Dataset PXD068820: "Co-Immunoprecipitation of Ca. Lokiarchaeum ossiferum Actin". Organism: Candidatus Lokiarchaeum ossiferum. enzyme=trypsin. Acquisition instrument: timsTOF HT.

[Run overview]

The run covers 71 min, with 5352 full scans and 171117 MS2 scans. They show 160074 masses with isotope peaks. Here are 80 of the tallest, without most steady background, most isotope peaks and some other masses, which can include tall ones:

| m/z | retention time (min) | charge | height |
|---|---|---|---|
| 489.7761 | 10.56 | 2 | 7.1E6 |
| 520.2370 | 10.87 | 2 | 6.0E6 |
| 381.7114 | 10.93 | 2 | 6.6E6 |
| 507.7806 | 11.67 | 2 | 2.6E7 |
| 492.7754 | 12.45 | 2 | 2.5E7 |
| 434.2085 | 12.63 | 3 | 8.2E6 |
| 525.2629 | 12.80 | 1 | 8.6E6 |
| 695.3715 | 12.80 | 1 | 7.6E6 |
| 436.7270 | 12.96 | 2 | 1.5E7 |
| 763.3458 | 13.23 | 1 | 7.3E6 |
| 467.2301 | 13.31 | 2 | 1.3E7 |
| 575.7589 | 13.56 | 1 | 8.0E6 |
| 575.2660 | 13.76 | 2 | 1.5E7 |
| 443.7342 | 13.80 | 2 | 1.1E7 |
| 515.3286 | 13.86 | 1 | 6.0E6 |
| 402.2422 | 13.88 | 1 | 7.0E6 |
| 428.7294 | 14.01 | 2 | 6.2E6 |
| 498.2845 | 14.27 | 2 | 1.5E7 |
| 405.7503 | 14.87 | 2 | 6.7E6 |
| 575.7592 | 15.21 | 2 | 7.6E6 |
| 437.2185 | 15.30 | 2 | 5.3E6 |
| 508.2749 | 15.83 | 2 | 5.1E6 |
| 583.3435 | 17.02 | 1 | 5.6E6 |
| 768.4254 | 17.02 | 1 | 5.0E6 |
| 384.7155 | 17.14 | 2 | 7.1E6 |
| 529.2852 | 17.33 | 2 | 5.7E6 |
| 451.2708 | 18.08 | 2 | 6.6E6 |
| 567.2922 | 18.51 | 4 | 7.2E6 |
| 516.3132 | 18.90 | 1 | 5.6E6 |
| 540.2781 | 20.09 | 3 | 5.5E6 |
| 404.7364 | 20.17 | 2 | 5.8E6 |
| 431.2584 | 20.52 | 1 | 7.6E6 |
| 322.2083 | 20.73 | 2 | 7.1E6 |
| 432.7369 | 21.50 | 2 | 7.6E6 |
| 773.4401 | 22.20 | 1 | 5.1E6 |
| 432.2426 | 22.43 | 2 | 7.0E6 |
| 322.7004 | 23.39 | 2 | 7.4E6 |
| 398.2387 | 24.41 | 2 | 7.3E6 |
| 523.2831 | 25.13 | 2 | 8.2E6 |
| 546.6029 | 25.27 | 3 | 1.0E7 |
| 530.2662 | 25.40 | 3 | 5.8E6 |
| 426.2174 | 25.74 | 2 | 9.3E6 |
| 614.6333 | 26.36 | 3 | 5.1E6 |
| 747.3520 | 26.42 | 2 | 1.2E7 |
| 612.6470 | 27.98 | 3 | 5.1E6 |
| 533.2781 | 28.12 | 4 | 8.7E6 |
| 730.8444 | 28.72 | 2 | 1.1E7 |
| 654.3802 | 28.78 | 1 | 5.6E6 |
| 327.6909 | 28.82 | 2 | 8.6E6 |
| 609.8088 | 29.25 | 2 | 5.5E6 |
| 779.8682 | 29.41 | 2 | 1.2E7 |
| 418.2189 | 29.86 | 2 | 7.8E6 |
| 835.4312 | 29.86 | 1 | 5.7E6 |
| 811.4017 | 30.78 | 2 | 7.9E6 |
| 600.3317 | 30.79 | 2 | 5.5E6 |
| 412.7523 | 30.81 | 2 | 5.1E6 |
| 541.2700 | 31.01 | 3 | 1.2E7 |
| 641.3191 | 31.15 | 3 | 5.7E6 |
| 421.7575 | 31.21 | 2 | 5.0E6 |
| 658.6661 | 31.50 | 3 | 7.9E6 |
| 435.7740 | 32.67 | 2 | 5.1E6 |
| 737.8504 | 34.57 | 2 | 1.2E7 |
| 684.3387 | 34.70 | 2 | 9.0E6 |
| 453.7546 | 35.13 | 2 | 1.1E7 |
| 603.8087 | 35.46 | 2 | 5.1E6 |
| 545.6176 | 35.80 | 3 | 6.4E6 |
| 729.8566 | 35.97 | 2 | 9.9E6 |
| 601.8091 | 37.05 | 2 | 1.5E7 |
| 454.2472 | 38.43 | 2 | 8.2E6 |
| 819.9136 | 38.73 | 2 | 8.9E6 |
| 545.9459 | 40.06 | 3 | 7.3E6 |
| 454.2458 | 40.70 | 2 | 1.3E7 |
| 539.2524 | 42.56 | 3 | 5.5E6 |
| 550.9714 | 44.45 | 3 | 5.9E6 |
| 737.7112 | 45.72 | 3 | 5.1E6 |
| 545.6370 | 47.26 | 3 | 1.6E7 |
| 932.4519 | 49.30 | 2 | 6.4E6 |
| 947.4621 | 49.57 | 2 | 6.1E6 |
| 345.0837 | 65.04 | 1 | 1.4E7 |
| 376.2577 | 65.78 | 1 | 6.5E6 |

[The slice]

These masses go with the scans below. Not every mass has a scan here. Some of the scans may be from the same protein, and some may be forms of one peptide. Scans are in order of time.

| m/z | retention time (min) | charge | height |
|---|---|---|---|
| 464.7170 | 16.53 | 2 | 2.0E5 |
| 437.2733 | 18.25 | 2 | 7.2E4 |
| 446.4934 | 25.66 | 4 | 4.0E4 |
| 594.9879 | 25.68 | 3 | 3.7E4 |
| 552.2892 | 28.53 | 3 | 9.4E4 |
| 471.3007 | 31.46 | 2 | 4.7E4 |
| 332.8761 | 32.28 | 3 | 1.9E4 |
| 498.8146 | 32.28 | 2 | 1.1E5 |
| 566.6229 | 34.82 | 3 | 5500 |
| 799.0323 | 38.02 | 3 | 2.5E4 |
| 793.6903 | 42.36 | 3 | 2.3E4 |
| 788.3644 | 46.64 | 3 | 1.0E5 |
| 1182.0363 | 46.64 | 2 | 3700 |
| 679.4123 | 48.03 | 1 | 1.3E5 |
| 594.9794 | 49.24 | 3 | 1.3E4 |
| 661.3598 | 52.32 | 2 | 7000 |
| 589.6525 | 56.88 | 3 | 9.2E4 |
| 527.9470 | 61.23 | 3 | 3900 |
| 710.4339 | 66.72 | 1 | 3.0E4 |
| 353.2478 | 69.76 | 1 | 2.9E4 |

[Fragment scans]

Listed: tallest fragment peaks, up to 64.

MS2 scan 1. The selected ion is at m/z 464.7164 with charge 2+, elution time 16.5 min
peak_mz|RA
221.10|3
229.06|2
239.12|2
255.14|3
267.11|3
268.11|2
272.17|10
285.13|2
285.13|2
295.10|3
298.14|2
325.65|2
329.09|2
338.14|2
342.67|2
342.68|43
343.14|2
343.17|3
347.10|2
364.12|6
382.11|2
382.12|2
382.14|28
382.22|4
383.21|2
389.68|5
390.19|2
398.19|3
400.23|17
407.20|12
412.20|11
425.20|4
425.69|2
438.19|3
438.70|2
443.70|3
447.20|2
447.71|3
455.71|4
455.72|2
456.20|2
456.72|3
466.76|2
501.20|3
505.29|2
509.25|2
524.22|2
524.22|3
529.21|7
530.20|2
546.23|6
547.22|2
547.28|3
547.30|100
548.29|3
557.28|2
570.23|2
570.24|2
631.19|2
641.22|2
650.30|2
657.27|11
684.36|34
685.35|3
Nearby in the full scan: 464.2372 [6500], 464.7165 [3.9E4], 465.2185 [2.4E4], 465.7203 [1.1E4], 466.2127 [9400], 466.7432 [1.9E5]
Possible identities:
  DEHFQPR: 99%
Peak annotations: 272.17 [y2]; 400.23 [y3]; 547.30 [y4]; 684.36 [y5]; 342.68 [y5++]; 407.20 [y6++]; 382.14 [b3]; 529.21 [b4]; 398.19 [y6-H2O++]; 364.12 [b3-H2O]; 455.71 [precursor-H2O++]; 456.20 [precursor-NH3++]; 239.12 [internal EH-CO]; 267.11 [internal EH]; 285.13 [internal HF]

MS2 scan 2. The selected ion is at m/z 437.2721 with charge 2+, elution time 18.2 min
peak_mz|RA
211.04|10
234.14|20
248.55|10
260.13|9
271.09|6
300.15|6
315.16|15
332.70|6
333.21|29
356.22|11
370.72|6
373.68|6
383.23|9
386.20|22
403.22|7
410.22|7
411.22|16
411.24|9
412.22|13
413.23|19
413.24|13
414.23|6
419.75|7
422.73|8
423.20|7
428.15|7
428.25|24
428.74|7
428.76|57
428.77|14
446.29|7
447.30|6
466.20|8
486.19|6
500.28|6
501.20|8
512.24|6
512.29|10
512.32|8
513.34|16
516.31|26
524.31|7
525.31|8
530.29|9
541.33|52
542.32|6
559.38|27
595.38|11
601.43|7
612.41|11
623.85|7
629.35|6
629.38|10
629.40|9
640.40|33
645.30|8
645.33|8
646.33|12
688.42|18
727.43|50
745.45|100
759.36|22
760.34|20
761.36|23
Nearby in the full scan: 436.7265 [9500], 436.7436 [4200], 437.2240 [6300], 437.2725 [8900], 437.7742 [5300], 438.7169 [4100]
Possible identities:
  KGEIIVSK: 99%
Peak annotations: 234.14 [y2]; 333.21 [y3]; 446.29 [y4]; 559.38 [y5]; 688.42 [y6]; 745.45 [y7]; 428.25 [b4]; 541.33 [b5]; 640.40 [b6]; 727.43 [b7]; 411.22 [b4-NH3]; 524.31 [b5-NH3]; 513.34 [a5]; 612.41 [a6]; 428.76 [precursor-NH3++]; 300.15 [internal GEI]; 356.22 [internal EII]

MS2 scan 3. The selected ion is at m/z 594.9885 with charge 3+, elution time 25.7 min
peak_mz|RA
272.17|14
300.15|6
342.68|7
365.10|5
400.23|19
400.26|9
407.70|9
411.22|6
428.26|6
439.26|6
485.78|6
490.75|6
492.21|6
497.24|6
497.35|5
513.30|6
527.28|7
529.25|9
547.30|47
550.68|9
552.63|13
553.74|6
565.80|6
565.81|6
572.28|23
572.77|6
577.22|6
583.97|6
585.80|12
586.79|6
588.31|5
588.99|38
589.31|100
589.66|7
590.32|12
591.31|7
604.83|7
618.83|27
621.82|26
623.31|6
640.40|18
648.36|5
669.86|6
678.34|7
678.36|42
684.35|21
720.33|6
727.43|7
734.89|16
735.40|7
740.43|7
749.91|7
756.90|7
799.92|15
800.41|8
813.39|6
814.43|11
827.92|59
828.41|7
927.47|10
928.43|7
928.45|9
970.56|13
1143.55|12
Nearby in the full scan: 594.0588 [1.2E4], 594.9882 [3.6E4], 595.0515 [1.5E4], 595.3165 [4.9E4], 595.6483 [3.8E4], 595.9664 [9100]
Compared with scan 1, this peptide measures about 854.53 Da heavier. Shared peaks include scan 1's y2, y3, y4, y5 and y5++.
Possible identities:
  KGEIIVSKDEHFQPR: 99%
Peak annotations: 272.17 [y2]; 400.23 [y3]; 547.30 [y4]; 684.35 [y5]; 342.68 [y5++]; 813.39 [y6]; 928.43 [y7]; 1143.55 [y9]; 572.28 [y9++]; 621.82 [y10++]; 678.36 [y11++]; 734.89 [y12++]; 827.92 [y14++]; 428.26 [b4]; 640.40 [b6]; 727.43 [b7]; 970.56 [b9]; 485.78 [b9++]; 618.83 [b11++]; 411.22 [b4-NH3]; 400.26 [a4]; 588.99 [precursor-H2O+++]; 589.31 [precursor-NH3+++]

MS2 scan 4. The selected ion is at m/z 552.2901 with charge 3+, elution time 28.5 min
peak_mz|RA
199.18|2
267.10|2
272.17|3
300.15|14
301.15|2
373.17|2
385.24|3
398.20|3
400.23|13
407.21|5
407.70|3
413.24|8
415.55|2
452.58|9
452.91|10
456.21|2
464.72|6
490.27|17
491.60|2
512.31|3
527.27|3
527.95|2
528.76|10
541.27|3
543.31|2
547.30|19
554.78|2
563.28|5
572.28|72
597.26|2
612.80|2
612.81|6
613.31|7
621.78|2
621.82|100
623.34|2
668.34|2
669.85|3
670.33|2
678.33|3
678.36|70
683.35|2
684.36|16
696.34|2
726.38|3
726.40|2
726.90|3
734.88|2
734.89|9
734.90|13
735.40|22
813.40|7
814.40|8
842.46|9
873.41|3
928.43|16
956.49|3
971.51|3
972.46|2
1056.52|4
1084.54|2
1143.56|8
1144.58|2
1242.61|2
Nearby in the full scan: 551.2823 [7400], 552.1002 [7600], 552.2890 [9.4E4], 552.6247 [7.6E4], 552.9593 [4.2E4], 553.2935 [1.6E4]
Relative to scan 3, this peptide measures about 128.10 Da lighter. Recurring here: scan 3's y5, y6, y7, y9, y9++, y10++, y11++ and y12++. Shifted by that mass, divided by the ion's charge: scan 3's b4 to 300.15 (b3 here), b6 to 512.31 (b5 here), b9 to 842.46 (b8 here), b11++ to 554.78 (b10++ here).
Possible identities:
  GEIIVSKDEHFQPR: 99%
Peak annotations: 272.17 [y2]; 400.23 [y3]; 547.30 [y4]; 684.36 [y5]; 813.40 [y6]; 407.21 [y6++]; 928.43 [y7]; 464.72 [y7++]; 1056.52 [y8]; 528.76 [y8++]; 1143.56 [y9]; 572.28 [y9++]; 1242.61 [y10]; 621.82 [y10++]; 678.36 [y11++]; 452.58 [y11+++]; 734.90 [y12++]; 490.27 [y12+++]; 300.15 [b3]; 413.24 [b4]; 512.31 [b5]; 842.46 [b8]; 971.51 [b9]; 554.78 [b10++]; 398.20 [y6-H2O++]; 456.21 [y7-NH3++]; 563.28 [y9-H2O++]; 612.81 [y10-H2O++]; 613.31 [y10-NH3++]; 669.85 [y11-NH3++]; 726.38 [y12-NH3++]; 683.35 [b12-H2O++]; 385.24 [a4]; 373.17 [internal KDE]; 452.91 [y11+++ M+1]; 735.40 [y12++ M+1]

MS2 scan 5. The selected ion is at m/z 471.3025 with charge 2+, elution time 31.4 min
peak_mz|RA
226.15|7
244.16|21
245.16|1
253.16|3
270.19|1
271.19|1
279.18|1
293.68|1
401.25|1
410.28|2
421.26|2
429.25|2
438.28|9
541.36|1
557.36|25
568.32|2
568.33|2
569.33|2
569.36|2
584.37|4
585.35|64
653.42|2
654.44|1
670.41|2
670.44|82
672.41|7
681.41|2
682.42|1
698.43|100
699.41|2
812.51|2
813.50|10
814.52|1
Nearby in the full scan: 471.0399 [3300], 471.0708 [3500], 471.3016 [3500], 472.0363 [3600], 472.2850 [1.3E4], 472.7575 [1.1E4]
Possible identities:
  LRPAFIPK: 95%
Peak annotations: 244.16 [y2]; 672.41 [y6]; 270.19 [b2]; 438.28 [b4]; 585.35 [b5]; 698.43 [b6]; 253.16 [b2-NH3]; 421.26 [b4-NH3]; 568.32 [b5-NH3]; 681.41 [b6-NH3]; 557.36 [a5]; 670.44 [a6]; 429.25 [internal PAFI]

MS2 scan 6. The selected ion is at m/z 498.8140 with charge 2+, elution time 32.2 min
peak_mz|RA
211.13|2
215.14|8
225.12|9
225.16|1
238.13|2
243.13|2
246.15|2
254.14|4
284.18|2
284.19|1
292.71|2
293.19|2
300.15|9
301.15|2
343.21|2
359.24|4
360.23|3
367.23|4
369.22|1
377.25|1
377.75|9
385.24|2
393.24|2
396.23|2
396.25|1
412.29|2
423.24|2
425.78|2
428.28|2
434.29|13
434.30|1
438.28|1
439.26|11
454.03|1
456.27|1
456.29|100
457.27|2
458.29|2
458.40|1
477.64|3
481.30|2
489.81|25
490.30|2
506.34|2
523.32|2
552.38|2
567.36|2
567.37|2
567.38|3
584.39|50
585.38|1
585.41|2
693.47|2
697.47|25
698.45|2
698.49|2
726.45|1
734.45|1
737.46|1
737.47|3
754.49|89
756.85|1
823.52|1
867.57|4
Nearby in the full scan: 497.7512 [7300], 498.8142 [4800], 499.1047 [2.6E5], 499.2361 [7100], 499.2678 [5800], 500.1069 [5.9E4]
Possible identities:
  ELGLKPLAR: 99%
Peak annotations: 359.24 [y3]; 456.29 [y4]; 584.39 [y5]; 697.47 [y6]; 754.49 [y7]; 377.75 [y7++]; 867.57 [y8]; 434.29 [y8++]; 243.13 [b2]; 300.15 [b3]; 439.26 [y4-NH3]; 567.36 [y5-NH3]; 737.47 [y7-NH3]; 425.78 [y8-NH3++]; 523.32 [b5-H2O]; 367.23 [b7-H2O++]; 215.14 [a2]; 489.81 [precursor-H2O++]; 490.30 [precursor-NH3++]; 284.19 [internal LGL]; 412.29 [internal LGLK]

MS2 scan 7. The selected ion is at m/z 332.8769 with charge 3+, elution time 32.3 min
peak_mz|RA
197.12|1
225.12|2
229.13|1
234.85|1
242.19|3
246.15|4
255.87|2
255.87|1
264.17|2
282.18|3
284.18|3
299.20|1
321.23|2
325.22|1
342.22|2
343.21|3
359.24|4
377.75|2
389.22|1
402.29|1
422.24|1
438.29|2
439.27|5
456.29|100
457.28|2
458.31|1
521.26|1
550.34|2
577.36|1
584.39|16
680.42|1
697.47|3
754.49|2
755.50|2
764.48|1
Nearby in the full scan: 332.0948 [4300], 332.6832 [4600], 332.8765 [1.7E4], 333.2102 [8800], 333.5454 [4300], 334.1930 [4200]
The same neutral mass as scan 6, in a different charge state and at about the same time. Shared peaks include that scan's y3, y4, y5, y6, y7 and y7++.
Possible identities:
  ELGLKPLAR: 99%
Peak annotations: 246.15 [y2]; 359.24 [y3]; 456.29 [y4]; 584.39 [y5]; 697.47 [y6]; 754.49 [y7]; 377.75 [y7++]; 342.22 [y3-NH3]; 439.27 [y4-NH3]; 284.18 [y5-NH3++]; 242.19 [internal LK]; 282.18 [internal PLA]

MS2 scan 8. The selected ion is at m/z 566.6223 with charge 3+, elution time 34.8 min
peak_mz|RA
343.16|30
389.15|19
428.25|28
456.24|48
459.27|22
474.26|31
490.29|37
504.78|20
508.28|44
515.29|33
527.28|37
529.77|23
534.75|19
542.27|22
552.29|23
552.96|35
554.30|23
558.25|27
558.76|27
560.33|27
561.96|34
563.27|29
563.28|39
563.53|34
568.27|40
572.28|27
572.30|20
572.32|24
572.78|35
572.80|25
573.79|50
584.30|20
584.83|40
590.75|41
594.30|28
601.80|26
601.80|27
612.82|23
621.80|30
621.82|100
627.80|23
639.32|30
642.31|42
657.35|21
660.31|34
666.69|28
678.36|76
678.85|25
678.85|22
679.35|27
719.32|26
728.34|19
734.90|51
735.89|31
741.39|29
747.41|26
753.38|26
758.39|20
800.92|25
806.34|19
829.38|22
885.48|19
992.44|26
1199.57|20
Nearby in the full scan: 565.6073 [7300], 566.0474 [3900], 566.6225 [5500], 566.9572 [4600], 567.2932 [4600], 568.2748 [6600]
Possible identities: unassigned

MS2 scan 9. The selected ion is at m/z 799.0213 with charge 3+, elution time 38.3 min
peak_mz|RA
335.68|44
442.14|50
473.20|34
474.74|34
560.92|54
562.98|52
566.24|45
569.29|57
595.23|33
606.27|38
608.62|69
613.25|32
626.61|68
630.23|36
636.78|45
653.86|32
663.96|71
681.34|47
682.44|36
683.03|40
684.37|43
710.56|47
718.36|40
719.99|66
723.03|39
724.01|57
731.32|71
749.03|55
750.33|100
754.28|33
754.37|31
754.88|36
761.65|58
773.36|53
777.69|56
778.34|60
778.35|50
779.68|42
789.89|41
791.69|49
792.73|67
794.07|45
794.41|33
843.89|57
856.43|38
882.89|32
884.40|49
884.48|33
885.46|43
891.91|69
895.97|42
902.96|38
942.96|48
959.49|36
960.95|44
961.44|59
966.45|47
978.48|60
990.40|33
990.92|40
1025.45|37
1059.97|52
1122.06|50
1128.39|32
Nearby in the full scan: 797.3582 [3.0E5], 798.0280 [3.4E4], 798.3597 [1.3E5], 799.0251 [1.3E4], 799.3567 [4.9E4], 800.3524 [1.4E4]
Possible identities:
  FGGFGM[Oxidation]GGC[Carbamidomethyl]EPEHM[Oxidation]GLSPVPATK: 60%
  anything else: 40%
Peak annotations: 754.88 [y14++]; 891.91 [y17++]; 613.25 [b6]; 990.40 [b19++]; 681.34 [y13-H2O++]; 595.23 [b6-H2O]; 606.27 [b7-CH4SO]; 777.69 [precursor-CH4SO+++]

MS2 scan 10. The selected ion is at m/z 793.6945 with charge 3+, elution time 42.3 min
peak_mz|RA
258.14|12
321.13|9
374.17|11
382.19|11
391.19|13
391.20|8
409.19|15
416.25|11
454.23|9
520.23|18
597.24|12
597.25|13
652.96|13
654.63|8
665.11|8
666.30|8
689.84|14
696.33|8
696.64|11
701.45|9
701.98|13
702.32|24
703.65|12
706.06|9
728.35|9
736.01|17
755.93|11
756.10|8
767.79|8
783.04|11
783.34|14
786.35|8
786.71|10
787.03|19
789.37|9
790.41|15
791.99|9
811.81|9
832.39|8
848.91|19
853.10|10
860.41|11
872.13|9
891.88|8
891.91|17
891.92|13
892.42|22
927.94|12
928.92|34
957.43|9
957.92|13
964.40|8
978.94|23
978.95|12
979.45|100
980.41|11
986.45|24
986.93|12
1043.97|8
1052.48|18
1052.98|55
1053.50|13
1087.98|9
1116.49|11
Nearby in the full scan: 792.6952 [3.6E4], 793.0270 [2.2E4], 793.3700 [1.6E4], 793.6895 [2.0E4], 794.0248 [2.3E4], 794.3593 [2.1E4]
Possible identities:
  FGGFGMGGC[Carbamidomethyl]EPEHM[Oxidation]GLSPVPATK: 30%
  anything else: 70%
Peak annotations: 416.25 [y4]; 891.91 [y17++]; 957.43 [y18++]; 1087.98 [y21++]; 1116.49 [y22++]; 409.19 [b4]; 597.25 [b6]; 892.42 [y17++ M+1]

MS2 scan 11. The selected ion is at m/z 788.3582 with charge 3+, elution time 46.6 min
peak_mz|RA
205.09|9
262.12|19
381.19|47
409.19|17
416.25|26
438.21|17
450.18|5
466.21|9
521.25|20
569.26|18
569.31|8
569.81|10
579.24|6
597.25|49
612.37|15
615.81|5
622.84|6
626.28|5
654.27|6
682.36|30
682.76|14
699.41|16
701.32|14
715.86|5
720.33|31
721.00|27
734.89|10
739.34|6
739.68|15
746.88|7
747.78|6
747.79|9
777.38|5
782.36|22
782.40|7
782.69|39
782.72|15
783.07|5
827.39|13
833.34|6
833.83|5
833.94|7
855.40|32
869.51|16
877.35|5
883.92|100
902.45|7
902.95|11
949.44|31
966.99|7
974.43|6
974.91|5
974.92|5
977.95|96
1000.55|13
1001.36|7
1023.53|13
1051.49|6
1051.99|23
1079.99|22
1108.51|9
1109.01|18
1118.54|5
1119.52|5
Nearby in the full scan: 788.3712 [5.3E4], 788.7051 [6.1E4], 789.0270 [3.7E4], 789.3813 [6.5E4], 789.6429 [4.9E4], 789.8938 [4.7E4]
Possible identities:
  FGGFGMGGC[Carbamidomethyl]EPEHMGLSPVPATK: 99%
Peak annotations: 416.25 [y4]; 612.37 [y6]; 699.41 [y7]; 869.51 [y9]; 1000.55 [y10]; 569.31 [y11++]; 682.36 [y13++]; 746.88 [y14++]; 855.40 [y16++]; 883.92 [y17++]; 949.44 [y18++]; 977.95 [y19++]; 1051.49 [y20++]; 701.32 [y20+++]; 1079.99 [y21++]; 720.33 [y21+++]; 1108.51 [y22++]; 739.34 [y22+++]; 205.09 [b2]; 262.12 [b3]; 409.19 [b4]; 466.21 [b5]; 597.25 [b6]; 654.27 [b7]; 747.79 [b14++]; 579.24 [b6-H2O]; 381.19 [a4]; 438.21 [a5]; 569.26 [a6]; 626.28 [a7]; 782.36 [precursor-H2O+++]; 782.69 [precursor-NH3+++]; 569.81 [y11++ M+1]; 1109.01 [y22++ M+1]

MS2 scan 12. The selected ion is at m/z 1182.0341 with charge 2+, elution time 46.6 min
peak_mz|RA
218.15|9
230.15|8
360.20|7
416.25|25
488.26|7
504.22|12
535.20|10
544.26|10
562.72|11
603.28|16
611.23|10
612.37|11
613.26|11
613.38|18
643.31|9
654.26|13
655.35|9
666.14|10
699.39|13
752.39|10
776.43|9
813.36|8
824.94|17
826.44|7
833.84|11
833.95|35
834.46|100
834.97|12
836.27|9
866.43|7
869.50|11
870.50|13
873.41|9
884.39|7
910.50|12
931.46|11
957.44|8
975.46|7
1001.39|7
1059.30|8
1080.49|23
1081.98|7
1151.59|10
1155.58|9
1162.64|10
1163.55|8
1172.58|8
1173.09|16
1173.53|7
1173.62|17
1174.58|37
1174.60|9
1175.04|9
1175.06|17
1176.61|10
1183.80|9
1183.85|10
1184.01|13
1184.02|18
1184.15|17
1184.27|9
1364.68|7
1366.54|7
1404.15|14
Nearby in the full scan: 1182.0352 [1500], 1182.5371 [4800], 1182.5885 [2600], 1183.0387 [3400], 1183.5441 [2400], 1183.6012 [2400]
The same neutral mass as scan 11, at another charge and at about the same time. Recurring here: that scan's b7, y7 and y9.
Possible identities:
  FGGFGMGGC[Carbamidomethyl]EPEHMGLSPVPATK: 60%
  anything else: 40%
Peak annotations: 699.39 [y7]; 869.50 [y9]; 654.26 [b7]; 230.15 [y2-H2O]

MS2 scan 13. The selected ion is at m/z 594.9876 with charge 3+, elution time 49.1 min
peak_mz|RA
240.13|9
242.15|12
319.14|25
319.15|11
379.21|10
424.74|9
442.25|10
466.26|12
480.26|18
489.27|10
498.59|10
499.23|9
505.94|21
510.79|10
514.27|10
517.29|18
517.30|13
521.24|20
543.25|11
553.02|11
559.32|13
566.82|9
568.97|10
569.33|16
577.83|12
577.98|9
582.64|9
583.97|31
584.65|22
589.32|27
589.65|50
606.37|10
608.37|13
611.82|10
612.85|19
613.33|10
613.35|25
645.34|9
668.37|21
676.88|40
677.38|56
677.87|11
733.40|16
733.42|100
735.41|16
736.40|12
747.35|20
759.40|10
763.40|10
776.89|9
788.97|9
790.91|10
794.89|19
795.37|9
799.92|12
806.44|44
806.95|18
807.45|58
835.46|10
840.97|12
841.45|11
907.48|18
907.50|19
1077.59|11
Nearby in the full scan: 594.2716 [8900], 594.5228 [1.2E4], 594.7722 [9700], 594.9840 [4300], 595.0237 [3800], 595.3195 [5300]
Possible identities:
  GKPYIM[Oxidation]GLTAEFLAQK: 90%
Peak annotations: 606.37 [y5]; 735.41 [y6]; 806.44 [y7]; 907.48 [y8]; 510.79 [y9++]; 1077.59 [y10]; 559.32 [b5]; 489.27 [b9++]; 790.91 [y14-NH3++]; 480.26 [b9-H2O++]; 589.32 [precursor-NH3+++]; 589.65 [precursor-NH3+++ M+1]

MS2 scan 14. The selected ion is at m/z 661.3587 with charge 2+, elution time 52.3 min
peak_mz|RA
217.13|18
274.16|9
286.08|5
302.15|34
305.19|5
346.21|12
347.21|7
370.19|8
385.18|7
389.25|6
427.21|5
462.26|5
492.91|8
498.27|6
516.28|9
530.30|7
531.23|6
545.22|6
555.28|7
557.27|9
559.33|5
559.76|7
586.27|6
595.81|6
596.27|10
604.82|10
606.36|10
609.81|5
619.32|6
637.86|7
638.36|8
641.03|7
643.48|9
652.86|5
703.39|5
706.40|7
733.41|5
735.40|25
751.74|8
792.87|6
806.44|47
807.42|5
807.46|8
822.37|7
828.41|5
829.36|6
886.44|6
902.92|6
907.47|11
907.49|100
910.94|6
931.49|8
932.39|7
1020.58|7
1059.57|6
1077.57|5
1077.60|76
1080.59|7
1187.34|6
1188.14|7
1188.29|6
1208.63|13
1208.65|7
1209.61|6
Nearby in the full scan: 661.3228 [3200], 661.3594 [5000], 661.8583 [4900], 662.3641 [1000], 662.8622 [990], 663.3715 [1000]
Against scan 13, this peptide measures about 461.24 Da lighter. The peaks in common include that scan's y5, y6, y7, y8 and y10.
Possible identities:
  IMGLTAEFLAQK: 99%
Peak annotations: 346.21 [y3]; 606.36 [y5]; 735.40 [y6]; 806.44 [y7]; 907.49 [y8]; 1020.58 [y9]; 1077.60 [y10]; 1208.63 [y11]; 604.82 [y11++]; 302.15 [b3]; 516.28 [b5]; 1059.57 [y10-H2O]; 530.30 [y10-H2O++]; 595.81 [y11-H2O++]; 498.27 [b5-H2O]; 217.13 [a2]; 274.16 [a3]; 652.86 [precursor-NH3++]

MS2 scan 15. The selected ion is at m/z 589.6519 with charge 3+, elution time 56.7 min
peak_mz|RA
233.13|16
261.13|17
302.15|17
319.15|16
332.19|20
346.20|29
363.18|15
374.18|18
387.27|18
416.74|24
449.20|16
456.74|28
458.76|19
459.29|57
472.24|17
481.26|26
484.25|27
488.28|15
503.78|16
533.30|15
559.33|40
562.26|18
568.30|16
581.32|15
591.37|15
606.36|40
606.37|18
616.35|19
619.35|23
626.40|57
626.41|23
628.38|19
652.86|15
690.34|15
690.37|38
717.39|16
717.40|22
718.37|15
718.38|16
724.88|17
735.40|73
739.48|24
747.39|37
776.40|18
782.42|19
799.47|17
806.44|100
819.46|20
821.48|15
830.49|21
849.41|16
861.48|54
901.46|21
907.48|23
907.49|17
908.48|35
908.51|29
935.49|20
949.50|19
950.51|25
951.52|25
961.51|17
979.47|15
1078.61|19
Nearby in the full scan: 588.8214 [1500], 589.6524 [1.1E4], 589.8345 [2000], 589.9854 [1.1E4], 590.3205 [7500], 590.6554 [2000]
Compared with scan 13, the neutral mass is about 16.01 Da lighter. The peaks in common include scan 13's b5, y5, y6, y7 and y8. Shifted by that mass, divided by the ion's charge: that scan's b9++ to 481.26.
Possible identities:
  GKPYIMGLTAEFLAQK: 99%
Peak annotations: 459.29 [y4]; 606.36 [y5]; 735.40 [y6]; 806.44 [y7]; 907.49 [y8]; 559.33 [b5]; 690.37 [b6]; 747.39 [b7]; 961.51 [b9]; 481.26 [b9++]; 717.39 [y6-H2O]; 718.38 [y6-NH3]; 652.86 [y12-NH3++]; 782.42 [y14-H2O++]; 302.15 [internal IMG]

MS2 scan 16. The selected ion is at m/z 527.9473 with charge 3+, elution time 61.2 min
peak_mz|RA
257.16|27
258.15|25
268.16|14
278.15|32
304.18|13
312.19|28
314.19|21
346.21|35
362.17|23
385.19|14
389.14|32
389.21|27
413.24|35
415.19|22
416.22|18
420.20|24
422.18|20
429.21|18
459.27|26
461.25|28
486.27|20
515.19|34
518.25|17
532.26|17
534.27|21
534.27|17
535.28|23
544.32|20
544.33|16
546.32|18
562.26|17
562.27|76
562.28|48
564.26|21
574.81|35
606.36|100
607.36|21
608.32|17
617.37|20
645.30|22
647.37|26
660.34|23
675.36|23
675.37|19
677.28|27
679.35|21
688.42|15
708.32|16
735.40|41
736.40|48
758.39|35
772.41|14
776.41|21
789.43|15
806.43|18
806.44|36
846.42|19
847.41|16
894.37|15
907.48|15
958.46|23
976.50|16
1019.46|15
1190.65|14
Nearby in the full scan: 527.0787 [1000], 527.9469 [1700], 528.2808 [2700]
Relative to scan 15, this peptide measures about 185.11 Da lighter. The peaks in common include scan 15's y5, y6, y7 and y8. Moved by the same mass: scan 15's b7 to 562.27 (b5 here), b9 to 776.41 (b7 here).
Possible identities:
  PYIMGLTAEFLAQK: 90%
Peak annotations: 346.21 [y3]; 606.36 [y5]; 735.40 [y6]; 806.44 [y7]; 907.48 [y8]; 562.27 [b5]; 675.36 [b6]; 776.41 [b7]; 976.50 [b9]; 257.16 [y2-H2O]; 258.15 [y2-NH3]; 789.43 [y7-NH3]; 1190.65 [y11-H2O]; 758.39 [b7-H2O]; 958.46 [b9-H2O]; 534.27 [a5]

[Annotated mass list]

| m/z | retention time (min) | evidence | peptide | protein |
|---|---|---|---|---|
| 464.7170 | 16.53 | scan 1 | DEHFQPR | 3-ketoacyl-CoA thiolase (A0ABY6HP46) |
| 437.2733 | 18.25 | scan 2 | KGEIIVSK | 3-ketoacyl-CoA thiolase (A0ABY6HP46) |
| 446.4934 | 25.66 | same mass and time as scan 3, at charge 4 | KGEIIVSKDEHFQPR | 3-ketoacyl-CoA thiolase (A0ABY6HP46) |
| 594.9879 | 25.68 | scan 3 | KGEIIVSKDEHFQPR | 3-ketoacyl-CoA thiolase (A0ABY6HP46) |
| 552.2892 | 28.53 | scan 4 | GEIIVSKDEHFQPR | 3-ketoacyl-CoA thiolase (A0ABY6HP46) |
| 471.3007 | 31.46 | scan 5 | LRPAFIPK | 3-ketoacyl-CoA thiolase (A0ABY6HP46) |
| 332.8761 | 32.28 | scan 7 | ELGLKPLAR | 3-ketoacyl-CoA thiolase (A0ABY6HP46) |
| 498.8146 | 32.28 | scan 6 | ELGLKPLAR | 3-ketoacyl-CoA thiolase (A0ABY6HP46) |
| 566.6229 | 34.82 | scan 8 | not assigned | - |
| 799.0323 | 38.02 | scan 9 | FGGFGM[Oxidation]GGC[Carbamidomethyl]EPEHM[Oxidation]GLSPVPATK (uncertain) | 3-ketoacyl-CoA thiolase (A0ABY6HP46), if the peptide is right |
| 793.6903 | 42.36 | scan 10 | FGGFGMGGC[Carbamidomethyl]EPEHM[Oxidation]GLSPVPATK (only a guess) | 3-ketoacyl-CoA thiolase (A0ABY6HP46), if the peptide is right |
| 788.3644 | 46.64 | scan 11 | FGGFGMGGC[Carbamidomethyl]EPEHMGLSPVPATK | 3-ketoacyl-CoA thiolase (A0ABY6HP46) |
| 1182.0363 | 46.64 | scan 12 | FGGFGMGGC[Carbamidomethyl]EPEHMGLSPVPATK (uncertain) | 3-ketoacyl-CoA thiolase (A0ABY6HP46), if the peptide is right |
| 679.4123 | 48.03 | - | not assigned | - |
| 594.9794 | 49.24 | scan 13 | GKPYIM[Oxidation]GLTAEFLAQK | 3-ketoacyl-CoA thiolase (A0ABY6HP46) |
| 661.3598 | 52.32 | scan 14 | IMGLTAEFLAQK | 3-ketoacyl-CoA thiolase (A0ABY6HP46) |
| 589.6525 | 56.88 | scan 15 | GKPYIMGLTAEFLAQK | 3-ketoacyl-CoA thiolase (A0ABY6HP46) |
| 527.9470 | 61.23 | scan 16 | PYIMGLTAEFLAQK | 3-ketoacyl-CoA thiolase (A0ABY6HP46) |
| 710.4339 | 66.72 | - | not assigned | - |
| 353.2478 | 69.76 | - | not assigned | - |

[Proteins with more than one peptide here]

- Scans 1, 2, 3, 4, 5, 6, 7, 11, 13, 14, 15 and 16: 10 peptides of 3-ketoacyl-CoA thiolase (NEF87_001581, A0ABY6HP46). These scans cover residues 236-251, 293-307, 316-323 and 352-383 of its 478 residues. Scans 9, 10 and 12 may belong here too.